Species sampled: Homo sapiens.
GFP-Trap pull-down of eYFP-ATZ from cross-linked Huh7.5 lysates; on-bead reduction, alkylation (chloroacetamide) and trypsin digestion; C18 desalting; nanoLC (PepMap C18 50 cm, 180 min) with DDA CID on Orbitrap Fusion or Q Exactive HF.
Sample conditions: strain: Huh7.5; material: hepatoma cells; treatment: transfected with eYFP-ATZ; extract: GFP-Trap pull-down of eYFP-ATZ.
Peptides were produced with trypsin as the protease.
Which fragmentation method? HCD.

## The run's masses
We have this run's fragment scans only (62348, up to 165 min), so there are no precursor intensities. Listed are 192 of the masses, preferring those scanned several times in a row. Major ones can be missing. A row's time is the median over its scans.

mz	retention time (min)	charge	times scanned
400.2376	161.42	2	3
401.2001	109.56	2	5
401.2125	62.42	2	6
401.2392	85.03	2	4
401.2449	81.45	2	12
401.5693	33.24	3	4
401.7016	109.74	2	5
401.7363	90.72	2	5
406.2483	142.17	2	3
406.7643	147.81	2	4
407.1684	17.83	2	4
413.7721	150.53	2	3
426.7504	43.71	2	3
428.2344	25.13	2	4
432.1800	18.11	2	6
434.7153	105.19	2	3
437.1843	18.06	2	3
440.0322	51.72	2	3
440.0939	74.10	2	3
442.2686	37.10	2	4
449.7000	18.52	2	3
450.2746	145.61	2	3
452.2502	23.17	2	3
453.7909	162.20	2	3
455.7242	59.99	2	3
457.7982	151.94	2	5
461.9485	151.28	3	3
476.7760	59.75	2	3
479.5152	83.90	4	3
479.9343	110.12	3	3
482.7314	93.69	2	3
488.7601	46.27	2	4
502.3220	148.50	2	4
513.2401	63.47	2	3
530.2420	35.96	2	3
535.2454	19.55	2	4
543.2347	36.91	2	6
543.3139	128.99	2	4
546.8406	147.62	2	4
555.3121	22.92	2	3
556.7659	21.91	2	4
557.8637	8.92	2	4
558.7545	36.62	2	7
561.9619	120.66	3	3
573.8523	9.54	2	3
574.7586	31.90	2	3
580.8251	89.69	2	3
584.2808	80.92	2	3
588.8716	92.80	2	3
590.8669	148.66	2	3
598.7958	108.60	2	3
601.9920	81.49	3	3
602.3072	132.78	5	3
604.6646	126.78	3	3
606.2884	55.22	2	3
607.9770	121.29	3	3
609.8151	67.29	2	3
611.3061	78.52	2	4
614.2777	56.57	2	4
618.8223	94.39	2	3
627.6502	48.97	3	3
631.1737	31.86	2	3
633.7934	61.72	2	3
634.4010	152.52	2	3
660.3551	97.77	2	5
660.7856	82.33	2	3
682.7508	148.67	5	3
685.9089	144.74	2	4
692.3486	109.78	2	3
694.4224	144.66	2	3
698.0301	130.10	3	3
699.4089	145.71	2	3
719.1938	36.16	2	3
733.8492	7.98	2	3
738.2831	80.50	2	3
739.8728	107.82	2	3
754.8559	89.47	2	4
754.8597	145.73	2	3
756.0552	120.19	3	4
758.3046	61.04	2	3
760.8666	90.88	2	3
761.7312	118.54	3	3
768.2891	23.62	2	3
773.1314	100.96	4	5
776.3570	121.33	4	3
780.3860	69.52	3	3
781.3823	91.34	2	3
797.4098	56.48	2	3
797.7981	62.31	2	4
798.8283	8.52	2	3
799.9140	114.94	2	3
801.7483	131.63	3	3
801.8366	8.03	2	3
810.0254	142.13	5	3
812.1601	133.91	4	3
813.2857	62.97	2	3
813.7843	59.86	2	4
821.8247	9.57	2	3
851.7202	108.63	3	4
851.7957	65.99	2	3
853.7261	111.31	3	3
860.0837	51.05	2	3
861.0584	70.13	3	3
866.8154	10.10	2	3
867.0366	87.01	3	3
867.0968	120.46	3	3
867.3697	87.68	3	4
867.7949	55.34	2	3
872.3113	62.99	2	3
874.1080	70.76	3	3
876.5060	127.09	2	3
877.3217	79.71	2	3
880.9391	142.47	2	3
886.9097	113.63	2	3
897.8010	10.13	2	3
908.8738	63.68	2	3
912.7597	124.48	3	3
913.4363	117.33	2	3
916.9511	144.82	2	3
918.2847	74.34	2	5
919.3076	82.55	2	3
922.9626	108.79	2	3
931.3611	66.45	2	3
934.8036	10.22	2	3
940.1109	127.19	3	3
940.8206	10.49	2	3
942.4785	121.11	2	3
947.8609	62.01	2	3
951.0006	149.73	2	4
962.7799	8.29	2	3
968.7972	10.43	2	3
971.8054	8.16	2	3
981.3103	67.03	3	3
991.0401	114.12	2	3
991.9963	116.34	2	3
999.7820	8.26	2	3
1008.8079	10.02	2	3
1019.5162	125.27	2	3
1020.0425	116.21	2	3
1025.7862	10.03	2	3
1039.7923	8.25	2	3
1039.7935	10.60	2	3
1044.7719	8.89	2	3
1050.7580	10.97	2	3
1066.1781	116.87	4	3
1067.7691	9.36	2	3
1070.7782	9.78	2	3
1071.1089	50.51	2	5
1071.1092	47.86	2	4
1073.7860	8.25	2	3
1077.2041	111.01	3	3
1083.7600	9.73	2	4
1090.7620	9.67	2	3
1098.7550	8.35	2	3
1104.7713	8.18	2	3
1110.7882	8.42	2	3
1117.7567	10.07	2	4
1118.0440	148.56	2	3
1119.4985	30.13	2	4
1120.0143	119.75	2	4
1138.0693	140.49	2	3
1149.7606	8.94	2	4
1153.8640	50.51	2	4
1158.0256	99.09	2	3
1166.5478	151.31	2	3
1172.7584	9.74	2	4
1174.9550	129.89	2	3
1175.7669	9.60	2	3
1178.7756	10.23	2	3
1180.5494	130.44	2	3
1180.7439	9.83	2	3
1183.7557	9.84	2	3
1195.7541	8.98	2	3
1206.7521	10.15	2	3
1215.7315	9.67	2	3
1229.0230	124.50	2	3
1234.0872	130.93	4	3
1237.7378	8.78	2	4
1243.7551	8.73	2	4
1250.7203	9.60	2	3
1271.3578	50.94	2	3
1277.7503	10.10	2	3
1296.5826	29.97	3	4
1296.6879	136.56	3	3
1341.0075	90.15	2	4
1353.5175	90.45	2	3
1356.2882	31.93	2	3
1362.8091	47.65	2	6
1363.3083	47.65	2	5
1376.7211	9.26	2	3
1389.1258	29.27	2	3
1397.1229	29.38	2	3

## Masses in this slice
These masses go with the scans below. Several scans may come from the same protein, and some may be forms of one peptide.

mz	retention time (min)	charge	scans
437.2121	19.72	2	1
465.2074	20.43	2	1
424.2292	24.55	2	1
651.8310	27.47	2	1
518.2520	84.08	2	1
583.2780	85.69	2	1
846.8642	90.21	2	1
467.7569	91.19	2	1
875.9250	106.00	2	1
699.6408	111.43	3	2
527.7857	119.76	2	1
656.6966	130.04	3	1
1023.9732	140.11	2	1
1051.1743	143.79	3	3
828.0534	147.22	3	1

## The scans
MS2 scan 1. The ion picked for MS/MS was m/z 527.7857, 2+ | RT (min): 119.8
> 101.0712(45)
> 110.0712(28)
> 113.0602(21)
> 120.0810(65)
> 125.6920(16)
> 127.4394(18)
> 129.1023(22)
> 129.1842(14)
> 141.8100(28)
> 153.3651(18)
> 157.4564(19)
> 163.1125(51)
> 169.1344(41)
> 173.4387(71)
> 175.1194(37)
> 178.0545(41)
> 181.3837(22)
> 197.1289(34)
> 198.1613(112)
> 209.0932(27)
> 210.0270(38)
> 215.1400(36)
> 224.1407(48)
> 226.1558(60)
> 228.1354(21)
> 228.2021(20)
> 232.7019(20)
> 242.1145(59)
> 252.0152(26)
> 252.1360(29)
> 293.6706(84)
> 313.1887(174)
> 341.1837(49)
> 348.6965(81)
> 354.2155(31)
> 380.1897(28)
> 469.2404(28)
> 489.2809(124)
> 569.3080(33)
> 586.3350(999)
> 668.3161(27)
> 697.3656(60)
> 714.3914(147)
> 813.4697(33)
Fragment assignments: 586.3350 = y6, 489.2809 = y5, 293.6706 = y6++, 101.0712 = immonium Q, 175.1194 = y1, 569.3080 = y6-NH3, 469.2404 = b5, 228.1354 = internal-GLG
Possible identities:
#1 AQPATPGLGSR | 70%
Protein: Caspase recruitment domain-containing protein 10 (CARD10, Q9BWT7), if the peptide is right

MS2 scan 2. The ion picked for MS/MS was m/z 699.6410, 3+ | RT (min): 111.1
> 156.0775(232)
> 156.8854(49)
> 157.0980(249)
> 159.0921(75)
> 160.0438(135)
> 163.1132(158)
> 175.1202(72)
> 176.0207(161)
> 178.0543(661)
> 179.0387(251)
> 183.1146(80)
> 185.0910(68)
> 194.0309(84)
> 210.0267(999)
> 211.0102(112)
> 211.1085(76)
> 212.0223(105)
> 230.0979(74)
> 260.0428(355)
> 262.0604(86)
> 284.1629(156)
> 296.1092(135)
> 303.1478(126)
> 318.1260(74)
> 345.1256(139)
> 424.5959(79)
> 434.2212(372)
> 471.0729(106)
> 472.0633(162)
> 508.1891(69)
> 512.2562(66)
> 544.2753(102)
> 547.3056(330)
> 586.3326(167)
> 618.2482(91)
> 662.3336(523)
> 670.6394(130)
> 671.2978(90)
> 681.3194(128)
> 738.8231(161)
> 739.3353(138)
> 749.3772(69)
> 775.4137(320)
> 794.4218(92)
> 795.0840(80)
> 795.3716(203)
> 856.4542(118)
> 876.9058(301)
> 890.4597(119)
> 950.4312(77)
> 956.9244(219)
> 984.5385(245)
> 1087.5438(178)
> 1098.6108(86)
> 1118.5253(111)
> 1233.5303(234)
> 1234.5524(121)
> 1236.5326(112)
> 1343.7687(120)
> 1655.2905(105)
Fragment assignments: none made
Possible identities: no confident match

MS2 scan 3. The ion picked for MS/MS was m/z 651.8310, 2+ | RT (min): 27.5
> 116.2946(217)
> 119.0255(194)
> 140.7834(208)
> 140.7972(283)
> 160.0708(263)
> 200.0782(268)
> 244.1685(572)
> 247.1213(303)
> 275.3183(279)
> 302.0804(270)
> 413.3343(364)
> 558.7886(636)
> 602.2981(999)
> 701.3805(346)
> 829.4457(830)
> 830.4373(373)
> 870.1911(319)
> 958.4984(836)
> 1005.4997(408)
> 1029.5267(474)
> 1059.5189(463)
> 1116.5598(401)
Fragment assignments: 602.2981 = y12++, 958.4984 = y9, 829.4457 = y8, 558.7886 = y11++, 244.1685 = y2, 1029.5267 = y10, 1059.5189 = b11, 1116.5598 = y11, 701.3805 = y6
Possible identities:
#1 VSSAEGAAKEEPK | 99%
Protein: Non-histone chromosomal protein HMG-14 (HMGN1, P05114)

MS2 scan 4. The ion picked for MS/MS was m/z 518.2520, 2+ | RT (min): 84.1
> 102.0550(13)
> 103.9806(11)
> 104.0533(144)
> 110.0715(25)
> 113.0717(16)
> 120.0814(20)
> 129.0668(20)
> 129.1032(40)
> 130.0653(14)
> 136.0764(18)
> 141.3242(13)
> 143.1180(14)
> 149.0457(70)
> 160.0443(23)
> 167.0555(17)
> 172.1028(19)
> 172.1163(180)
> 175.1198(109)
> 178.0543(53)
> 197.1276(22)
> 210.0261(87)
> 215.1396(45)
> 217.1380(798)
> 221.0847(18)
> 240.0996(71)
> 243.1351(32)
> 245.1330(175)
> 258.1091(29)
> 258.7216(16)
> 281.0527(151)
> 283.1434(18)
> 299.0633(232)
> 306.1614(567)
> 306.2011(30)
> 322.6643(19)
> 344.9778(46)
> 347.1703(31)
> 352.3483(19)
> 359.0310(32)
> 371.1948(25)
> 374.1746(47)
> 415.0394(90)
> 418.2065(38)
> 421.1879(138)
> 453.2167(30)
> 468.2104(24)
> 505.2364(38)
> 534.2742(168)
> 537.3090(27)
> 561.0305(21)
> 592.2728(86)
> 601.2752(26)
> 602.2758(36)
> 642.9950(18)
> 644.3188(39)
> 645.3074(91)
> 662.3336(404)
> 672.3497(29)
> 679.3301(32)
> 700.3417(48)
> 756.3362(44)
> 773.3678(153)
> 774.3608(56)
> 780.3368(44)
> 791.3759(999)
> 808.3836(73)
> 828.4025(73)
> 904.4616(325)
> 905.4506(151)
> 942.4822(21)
Fragment assignments: 791.3759 = y6, 217.1380 = a2, 306.1614 = y2, 662.3336 = y5, 904.4616 = y7, 245.1330 = b2, 534.2742 = y4, 773.3678 = y6-H2O, 104.0533 = immonium M, 421.1879 = y3, 175.1198 = y1, 645.3074 = y5-NH3, 240.0996 = internal-EQ-H2O, 374.1746 = b3, 215.1396 = internal-LE-CO, 644.3188 = y5-H2O, 243.1351 = internal-LE, 258.1091 = internal-EQ, 371.1948 = internal-LEQ, 322.6643 = y5-H2O++, 102.0550 = immonium E
Possible identities:
#1 MLEQLDMR | 99%
Protein: ATP-dependent RNA helicase DDX39A (DDX39A, O00148) (or a close relative)

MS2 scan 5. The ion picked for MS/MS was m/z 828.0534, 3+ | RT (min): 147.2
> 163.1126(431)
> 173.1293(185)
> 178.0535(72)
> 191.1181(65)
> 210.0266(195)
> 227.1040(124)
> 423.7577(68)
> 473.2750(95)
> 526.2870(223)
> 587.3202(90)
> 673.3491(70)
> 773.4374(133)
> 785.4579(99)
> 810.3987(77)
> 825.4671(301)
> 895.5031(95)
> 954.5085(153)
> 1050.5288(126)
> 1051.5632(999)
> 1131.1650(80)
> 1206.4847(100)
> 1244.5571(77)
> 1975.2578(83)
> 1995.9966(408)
Fragment assignments: 1051.5632 = y9, 526.2870 = y9++, 954.5085 = y8
Possible identities:
#1 HVSTSSDEGSPSASTPM(ox)INKTGFK via the M+1 peak | 60%
#2 GNAESQHVEHEFYGEKHASLGR | 10%
Protein: Volume-regulated anion channel subunit LRRC8D (LRRC8D, Q7L1W4), if the peptide is right

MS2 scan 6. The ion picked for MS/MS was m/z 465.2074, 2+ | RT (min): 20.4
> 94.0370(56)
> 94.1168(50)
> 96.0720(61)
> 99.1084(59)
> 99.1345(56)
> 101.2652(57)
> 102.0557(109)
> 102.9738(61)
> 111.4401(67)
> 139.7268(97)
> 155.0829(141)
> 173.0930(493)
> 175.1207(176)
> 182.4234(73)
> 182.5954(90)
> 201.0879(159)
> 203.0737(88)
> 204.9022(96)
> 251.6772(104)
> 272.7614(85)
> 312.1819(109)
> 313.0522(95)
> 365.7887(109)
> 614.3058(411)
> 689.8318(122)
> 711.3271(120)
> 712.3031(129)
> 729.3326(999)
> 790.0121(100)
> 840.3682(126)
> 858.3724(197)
Fragment assignments: 729.3326 = y6, 173.0930 = a2, 614.3058 = y5, 858.3724 = y7, 175.1207 = y1, 201.0879 = b2, 712.3031 = y6-NH3, 840.3682 = y7-H2O, 711.3271 = y6-H2O, 102.0557 = immonium E, 312.1819 = y2
Possible identities:
#1 AEDSNTHR | 99%
Protein: Aspartate--tRNA ligase, cytoplasmic (DARS1, P14868)

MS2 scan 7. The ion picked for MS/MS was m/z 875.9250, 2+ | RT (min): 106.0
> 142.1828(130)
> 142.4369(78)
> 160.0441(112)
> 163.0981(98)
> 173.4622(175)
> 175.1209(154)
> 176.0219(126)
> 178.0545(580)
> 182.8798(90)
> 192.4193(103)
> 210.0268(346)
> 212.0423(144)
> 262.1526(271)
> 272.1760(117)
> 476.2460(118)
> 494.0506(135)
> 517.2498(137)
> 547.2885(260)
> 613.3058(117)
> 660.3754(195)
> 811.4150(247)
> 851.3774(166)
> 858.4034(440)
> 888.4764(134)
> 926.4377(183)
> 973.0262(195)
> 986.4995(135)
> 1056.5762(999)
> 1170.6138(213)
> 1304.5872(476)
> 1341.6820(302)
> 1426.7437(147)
Fragment assignments: 1056.5762 = y10, 1341.6820 = y13, 262.1526 = y2, 547.2885 = y5, 1170.6138 = y11, 660.3754 = y6, 175.1209 = y1, 888.4764 = y8, 476.2460 = y4
Possible identities:
#1 YVM(ox)GNNPADLLAVDSR | 99%
Protein: Desmoglein-1 (DSG1, Q02413), a common contaminant

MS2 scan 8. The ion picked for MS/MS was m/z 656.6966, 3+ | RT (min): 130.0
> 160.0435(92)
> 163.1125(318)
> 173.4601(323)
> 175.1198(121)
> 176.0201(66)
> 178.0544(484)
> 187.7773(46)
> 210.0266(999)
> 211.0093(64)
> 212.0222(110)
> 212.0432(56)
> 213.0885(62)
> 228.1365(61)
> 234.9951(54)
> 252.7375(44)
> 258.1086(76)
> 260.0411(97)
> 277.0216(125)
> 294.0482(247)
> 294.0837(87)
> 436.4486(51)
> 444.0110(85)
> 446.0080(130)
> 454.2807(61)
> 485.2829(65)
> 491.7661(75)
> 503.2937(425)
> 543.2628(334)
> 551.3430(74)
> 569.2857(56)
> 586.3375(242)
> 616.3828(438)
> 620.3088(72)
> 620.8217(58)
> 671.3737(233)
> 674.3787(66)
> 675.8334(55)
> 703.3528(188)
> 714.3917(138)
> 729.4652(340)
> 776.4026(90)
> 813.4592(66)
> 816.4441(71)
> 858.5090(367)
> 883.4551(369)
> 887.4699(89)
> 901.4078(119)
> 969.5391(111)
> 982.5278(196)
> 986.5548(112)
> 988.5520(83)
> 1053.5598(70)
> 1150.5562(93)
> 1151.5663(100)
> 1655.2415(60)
Fragment assignments: 616.3828 = y5, 503.2937 = y4, 883.4551 = b8, 858.5090 = y7, 729.4652 = y6, 671.3737 = b6, 982.5278 = b9, 175.1198 = y1, 986.5548 = y8, 969.5391 = y8-NH3, 491.7661 = b9++, 620.3088 = b11++, 485.2829 = y4-H2O
Possible identities:
#1 NSLKDLPDVQELITQVR | 99%
Protein: Signal recognition particle subunit SRP68 (SRP68, Q9UHB9)

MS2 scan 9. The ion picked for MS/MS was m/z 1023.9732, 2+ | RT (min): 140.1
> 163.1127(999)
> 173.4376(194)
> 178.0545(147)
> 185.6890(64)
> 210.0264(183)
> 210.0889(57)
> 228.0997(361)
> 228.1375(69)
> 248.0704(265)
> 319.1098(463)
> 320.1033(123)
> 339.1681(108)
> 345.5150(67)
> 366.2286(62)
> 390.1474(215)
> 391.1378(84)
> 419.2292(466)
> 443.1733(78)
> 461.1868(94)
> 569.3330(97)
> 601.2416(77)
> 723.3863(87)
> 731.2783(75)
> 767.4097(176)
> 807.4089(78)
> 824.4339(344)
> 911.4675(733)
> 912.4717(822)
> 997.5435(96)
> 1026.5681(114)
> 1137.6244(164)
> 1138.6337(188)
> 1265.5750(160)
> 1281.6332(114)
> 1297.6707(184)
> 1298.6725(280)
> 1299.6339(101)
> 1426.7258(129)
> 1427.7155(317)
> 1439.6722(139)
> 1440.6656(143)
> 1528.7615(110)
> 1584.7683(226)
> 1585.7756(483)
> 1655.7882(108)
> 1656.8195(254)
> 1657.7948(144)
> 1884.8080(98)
Fragment assignments: none made
Possible identities: no confident match

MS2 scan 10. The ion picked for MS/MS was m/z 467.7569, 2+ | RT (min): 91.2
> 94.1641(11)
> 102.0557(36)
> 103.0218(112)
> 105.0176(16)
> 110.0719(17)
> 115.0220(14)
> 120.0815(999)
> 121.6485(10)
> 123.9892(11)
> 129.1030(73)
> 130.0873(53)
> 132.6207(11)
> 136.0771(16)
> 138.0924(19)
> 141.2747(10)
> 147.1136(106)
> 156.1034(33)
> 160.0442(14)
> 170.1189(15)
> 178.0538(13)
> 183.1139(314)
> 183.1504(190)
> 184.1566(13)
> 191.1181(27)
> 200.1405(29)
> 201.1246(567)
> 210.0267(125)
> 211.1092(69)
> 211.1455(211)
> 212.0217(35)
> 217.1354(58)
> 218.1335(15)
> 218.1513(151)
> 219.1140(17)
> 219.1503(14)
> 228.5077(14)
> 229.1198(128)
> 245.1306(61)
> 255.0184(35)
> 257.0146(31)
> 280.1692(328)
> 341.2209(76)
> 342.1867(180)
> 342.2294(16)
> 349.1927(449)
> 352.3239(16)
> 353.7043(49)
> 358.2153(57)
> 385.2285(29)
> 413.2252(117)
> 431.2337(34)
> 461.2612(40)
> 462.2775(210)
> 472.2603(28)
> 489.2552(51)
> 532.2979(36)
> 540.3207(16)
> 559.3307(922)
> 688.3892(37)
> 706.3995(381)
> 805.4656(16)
Fragment assignments: 120.0815 = immonium F, 559.3307 = y5, 201.1246 = a2, 349.1927 = y3, 706.3995 = y6, 280.1692 = y5++, 211.1455 = internal-PI, 462.2775 = y4, 183.1504 = internal-PI-CO, 342.1867 = internal-PIM, 218.1513 = y2, 229.1198 = b2, 413.2252 = internal-PIMA, 147.1136 = y1, 129.1030 = y1-H2O, 211.1092 = b2-H2O, 245.1306 = internal-FP, 217.1354 = internal-FP-CO, 358.2153 = internal-FPI, 130.0873 = y1-NH3, 489.2552 = internal-FPIM, 353.7043 = y6++, 102.0557 = a1, 200.1405 = y2-H2O, 805.4656 = y7
Possible identities:
#1 EVFPIMAK | 99%
Protein: Mannose-1-phosphate guanylyltransferase catalytic subunit beta (GMPPB, Q9Y5P6)

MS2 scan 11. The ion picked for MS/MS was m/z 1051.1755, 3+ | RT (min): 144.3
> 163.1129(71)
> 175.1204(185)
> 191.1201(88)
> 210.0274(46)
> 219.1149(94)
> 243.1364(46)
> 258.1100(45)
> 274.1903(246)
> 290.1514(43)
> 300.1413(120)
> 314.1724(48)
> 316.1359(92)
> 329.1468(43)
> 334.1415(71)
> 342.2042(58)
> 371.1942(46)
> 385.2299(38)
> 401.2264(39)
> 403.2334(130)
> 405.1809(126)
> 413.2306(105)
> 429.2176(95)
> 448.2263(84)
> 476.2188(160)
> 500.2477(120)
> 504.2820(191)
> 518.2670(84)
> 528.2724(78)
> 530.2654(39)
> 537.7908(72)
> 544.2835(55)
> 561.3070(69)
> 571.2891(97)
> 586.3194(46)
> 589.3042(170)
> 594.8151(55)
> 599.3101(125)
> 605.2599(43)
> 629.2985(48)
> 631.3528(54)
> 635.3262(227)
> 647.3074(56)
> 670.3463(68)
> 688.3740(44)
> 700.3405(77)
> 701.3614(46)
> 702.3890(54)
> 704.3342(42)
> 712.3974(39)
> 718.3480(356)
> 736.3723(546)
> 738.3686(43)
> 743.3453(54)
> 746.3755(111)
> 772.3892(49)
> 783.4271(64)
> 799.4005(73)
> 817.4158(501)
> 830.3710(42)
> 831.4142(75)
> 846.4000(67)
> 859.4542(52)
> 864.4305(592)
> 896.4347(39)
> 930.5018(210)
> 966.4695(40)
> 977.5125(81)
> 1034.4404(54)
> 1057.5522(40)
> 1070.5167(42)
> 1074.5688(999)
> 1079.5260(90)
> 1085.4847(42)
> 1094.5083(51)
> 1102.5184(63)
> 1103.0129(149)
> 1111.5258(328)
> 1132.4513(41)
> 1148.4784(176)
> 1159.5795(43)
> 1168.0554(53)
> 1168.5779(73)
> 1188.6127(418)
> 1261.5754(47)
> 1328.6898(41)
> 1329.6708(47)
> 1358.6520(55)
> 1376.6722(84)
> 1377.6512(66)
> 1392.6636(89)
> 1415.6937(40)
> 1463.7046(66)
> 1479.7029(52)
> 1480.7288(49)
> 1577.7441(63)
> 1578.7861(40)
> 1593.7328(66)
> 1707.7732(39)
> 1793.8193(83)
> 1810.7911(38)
Fragment assignments: 1074.5688 = y9, 864.4305 = y7, 736.3723 = y6, 817.4158 = b8, 1188.6127 = y10, 718.3480 = b7, 1111.5258 = y20++, 274.1903 = y2, 635.3262 = y5, 930.5018 = b9, 504.2820 = y4, 175.1204 = y1, 589.3042 = b6, 476.2188 = b5, 1103.0129 = y20-NH3++, 403.2334 = y3, 405.1809 = b4, 571.2891 = b6-H2O, 429.2176 = internal-IPM(ox)A, 219.1149 = b2, 316.1359 = internal-PM(ox)A, 1079.5260 = y20-CH4SO++, 191.1201 = a2, 448.2263 = a5, 1376.6722 = y12, 1793.8193 = y16, 977.5125 = y8, 700.3405 = b7-H2O, 799.4005 = b8-H2O, 537.7908 = y9++, 334.1415 = internal-FAD, 561.3070 = a6, 1463.7046 = y13, 1102.5184 = y20-H2O++, 1577.7441 = y14, 342.2042 = internal-LEV, 594.8151 = y10++, 314.1724 = internal-ALE, 1329.6708 = y24-H2O++, 243.1364 = internal-LE, 371.1942 = internal-ADAL, 258.1100 = internal-ADA, 290.1514 = b3, 1057.5522 = y9-NH3
Possible identities:
#1 AFADALEVIPM(ox)ALSENSGMNPIQTMTEVR | 90%
#2 AFADALEVIPMALSENSGM(ox)NPIQTMTEVR | 10%
Protein: T-complex protein 1 subunit epsilon (CCT5, P48643)

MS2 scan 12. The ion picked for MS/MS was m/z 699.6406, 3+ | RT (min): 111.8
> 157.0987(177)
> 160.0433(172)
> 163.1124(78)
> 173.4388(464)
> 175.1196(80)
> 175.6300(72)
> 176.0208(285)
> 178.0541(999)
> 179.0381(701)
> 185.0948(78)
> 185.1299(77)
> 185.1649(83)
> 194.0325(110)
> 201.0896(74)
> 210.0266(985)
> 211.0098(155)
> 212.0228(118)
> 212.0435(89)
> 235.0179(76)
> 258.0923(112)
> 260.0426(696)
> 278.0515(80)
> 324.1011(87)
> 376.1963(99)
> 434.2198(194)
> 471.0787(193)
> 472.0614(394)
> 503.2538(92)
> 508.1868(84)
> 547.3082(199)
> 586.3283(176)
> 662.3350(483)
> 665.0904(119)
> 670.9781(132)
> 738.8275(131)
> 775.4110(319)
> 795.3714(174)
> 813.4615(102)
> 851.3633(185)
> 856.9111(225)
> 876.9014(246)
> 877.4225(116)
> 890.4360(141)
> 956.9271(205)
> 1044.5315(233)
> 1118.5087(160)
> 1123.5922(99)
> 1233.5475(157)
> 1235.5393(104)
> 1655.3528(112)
Fragment assignments: none made
Possible identities: unassigned

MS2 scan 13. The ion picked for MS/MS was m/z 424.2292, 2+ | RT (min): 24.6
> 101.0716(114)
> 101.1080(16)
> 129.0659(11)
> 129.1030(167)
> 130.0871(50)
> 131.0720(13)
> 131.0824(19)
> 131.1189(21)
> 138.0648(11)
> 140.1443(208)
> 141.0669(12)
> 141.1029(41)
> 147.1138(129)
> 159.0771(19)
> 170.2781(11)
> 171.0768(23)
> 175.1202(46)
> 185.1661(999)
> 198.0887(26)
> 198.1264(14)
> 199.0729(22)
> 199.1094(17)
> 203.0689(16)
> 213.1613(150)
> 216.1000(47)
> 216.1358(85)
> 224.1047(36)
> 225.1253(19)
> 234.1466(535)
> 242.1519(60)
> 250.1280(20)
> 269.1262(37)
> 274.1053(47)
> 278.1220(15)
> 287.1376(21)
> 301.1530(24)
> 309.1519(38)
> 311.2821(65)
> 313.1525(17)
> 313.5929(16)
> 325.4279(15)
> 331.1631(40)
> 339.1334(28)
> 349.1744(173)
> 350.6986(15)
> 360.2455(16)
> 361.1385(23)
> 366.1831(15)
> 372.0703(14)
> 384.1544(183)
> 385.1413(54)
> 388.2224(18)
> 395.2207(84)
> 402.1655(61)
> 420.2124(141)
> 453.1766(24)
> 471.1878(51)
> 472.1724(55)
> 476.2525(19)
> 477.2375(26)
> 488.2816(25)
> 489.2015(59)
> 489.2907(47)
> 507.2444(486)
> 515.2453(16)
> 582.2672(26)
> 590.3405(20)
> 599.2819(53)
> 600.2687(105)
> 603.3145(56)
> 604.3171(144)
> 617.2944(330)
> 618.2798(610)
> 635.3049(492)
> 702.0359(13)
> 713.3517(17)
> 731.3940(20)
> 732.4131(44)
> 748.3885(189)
Fragment assignments: 185.1661 = a2, 618.2798 = y6-NH3, 234.1466 = y2, 635.3049 = y6, 507.2444 = y5, 617.2944 = y6-H2O, 748.3885 = y7, 349.1744 = y3, 129.1030 = y1-H2O, 213.1613 = b2, 420.2124 = y4, 147.1138 = y1, 101.0716 = immonium Q, 216.1358 = y2-H2O, 402.1655 = internal-QSAD, 242.1519 = internal-IQ, 130.0871 = y1-NH3, 274.1053 = internal-SAD, 216.1000 = internal-QS, 331.1631 = y3-H2O, 309.1519 = y6-H2O++, 269.1262 = internal-QSA-H2O, 198.0887 = internal-QS-H2O, 361.1385 = internal-SADS, 287.1376 = internal-QSA, 131.0824 = internal-SA-CO, 159.0771 = internal-SA, 203.0689 = internal-DS, 101.1080 = immonium K, 366.1831 = y7-NH3++, 141.0669 = internal-SA-H2O
Possible identities:
#1 VIQSADSK | 99%
Protein: Importin-5 (IPO5, O00410)

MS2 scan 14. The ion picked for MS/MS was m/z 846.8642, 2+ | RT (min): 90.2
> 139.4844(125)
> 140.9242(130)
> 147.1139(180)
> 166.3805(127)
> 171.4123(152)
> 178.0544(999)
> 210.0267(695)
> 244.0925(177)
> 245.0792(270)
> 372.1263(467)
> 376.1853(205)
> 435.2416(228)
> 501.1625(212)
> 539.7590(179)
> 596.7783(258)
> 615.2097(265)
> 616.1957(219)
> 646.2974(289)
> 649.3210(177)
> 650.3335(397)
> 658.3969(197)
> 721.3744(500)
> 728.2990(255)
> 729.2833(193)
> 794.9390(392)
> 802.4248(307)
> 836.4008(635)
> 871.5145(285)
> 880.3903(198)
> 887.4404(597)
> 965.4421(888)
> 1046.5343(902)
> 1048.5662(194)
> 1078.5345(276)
Fragment assignments: 965.4421 = y8, 836.4008 = y7, 721.3744 = y6, 372.1263 = b3, 650.3335 = y5, 1078.5345 = y9, 245.0792 = internal-DE, 615.2097 = b5, 596.7783 = y10++, 728.2990 = b6, 435.2416 = y3, 501.1625 = b4, 147.1139 = y1, 539.7590 = y9++, 244.0925 = internal-EN
Possible identities:
#1 C(pyrocam)LDENLEDASQC(cam)KK | 70%
Protein: Cytochrome c oxidase assembly factor 6 homolog (COA6, Q5JTJ3), if the peptide is right

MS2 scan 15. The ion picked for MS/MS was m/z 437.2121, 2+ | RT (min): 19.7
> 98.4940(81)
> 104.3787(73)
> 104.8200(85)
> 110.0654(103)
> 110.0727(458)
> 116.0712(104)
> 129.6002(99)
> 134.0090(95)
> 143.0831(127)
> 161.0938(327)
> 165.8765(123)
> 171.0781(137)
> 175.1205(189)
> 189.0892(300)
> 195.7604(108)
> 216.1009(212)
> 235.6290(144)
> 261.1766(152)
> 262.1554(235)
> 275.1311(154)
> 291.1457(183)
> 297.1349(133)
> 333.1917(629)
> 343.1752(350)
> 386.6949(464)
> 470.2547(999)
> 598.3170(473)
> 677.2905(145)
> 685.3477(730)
Fragment assignments: 470.2547 = y4, 685.3477 = y6, 333.1917 = y3, 598.3170 = y5, 386.6949 = y7++, 110.0727 = immonium H, 343.1752 = y6++, 161.0938 = a2, 189.0892 = b2, 262.1554 = y2, 216.1009 = internal-SQ, 175.1205 = y1, 291.1457 = y5-NH3++, 235.6290 = y4++, 171.0781 = b2-H2O
Possible identities:
#1 TSSQHASR | 99%
Protein: Golgi-specific brefeldin A-resistance guanine nucleotide exchange factor 1 (GBF1, Q92538)

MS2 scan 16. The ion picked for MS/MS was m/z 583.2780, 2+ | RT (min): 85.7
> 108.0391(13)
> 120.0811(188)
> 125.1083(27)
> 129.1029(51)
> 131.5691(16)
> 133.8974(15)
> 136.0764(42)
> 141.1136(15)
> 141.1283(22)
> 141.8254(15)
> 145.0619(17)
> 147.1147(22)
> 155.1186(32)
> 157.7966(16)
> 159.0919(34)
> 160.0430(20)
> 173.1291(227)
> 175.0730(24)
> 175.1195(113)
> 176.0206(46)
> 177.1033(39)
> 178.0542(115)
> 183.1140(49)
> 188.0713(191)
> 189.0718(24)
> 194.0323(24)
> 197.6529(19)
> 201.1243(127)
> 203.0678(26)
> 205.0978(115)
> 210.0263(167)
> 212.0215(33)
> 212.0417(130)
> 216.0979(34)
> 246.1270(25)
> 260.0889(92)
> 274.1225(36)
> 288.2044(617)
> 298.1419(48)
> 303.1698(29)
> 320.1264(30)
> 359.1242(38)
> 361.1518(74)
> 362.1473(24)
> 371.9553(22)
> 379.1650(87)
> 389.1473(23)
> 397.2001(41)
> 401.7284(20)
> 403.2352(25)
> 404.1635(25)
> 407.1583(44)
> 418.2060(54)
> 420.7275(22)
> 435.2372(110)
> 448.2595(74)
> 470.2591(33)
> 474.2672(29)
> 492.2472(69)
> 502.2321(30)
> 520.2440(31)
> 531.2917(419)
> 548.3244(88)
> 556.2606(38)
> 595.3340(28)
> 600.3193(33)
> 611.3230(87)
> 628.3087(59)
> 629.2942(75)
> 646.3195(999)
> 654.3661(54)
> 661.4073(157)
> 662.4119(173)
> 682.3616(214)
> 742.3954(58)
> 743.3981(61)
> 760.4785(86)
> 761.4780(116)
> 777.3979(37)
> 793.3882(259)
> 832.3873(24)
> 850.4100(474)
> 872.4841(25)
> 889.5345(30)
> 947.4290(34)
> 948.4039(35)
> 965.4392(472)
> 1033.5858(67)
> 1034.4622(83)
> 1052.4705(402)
Fragment assignments: 646.3195 = y6, 288.2044 = y2, 850.4100 = y8, 965.4392 = y9, 531.2917 = y5, 1052.4705 = y10, 793.3882 = y7, 173.1291 = a2, 120.0811 = immonium F, 201.1243 = b2, 205.0978 = internal-GF, 175.1195 = y1, 260.0889 = internal-SDG, 1034.4622 = y10-H2O, 629.2942 = y6-NH3, 492.2472 = a5, 628.3087 = y6-H2O, 183.1140 = b2-H2O, 298.1419 = b3-H2O, 407.1583 = internal-SDGF, 397.2001 = y7++, 177.1033 = internal-GF-CO, 359.1242 = internal-N(deam)GAD, 948.4039 = y9-NH3, 947.4290 = y9-H2O, 520.2440 = b5, 502.2321 = b5-H2O, 320.1264 = internal-DGF, 474.2672 = y4, 203.0678 = internal-SD, 403.2352 = y3, 175.0730 = internal-SD-CO
Possible identities:
#1 LSDGFN(deam)GADLR | 99%
Protein: 26S proteasome regulatory subunit 10B (PSMC6, P62333)

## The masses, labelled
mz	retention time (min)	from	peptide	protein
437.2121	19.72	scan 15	TSSQHASR	GBF1
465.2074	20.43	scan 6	AEDSNTHR	DARS1
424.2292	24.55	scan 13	VIQSADSK	IPO5
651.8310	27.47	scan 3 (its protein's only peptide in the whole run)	VSSAEGAAKEEPK	HMGN1 (rests on one peptide)
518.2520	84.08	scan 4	MLEQLDMR	DDX39A (or a close relative)
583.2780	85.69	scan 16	LSDGFN(deam)GADLR	PSMC6
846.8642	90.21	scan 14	C(pyrocam)LDENLEDASQC(cam)KK (uncertain)	COA6, if the peptide is right
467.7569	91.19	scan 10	EVFPIMAK	GMPPB
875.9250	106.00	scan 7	YVM(ox)GNNPADLLAVDSR	DSG1, a contaminant
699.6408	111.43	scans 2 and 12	unknown	-
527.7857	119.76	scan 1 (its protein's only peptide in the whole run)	AQPATPGLGSR (uncertain)	CARD10, if the peptide is right (rests on one peptide)
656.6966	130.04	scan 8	NSLKDLPDVQELITQVR	SRP68
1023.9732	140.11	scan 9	unknown	-
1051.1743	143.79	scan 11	AFADALEVIPM(ox)ALSENSGMNPIQTMTEVR (site uncertain)	CCT5
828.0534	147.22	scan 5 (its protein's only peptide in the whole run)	HVSTSSDEGSPSASTPM(ox)INKTGFK via the M+1 peak (uncertain)	LRRC8D, if the peptide is right (rests on one peptide)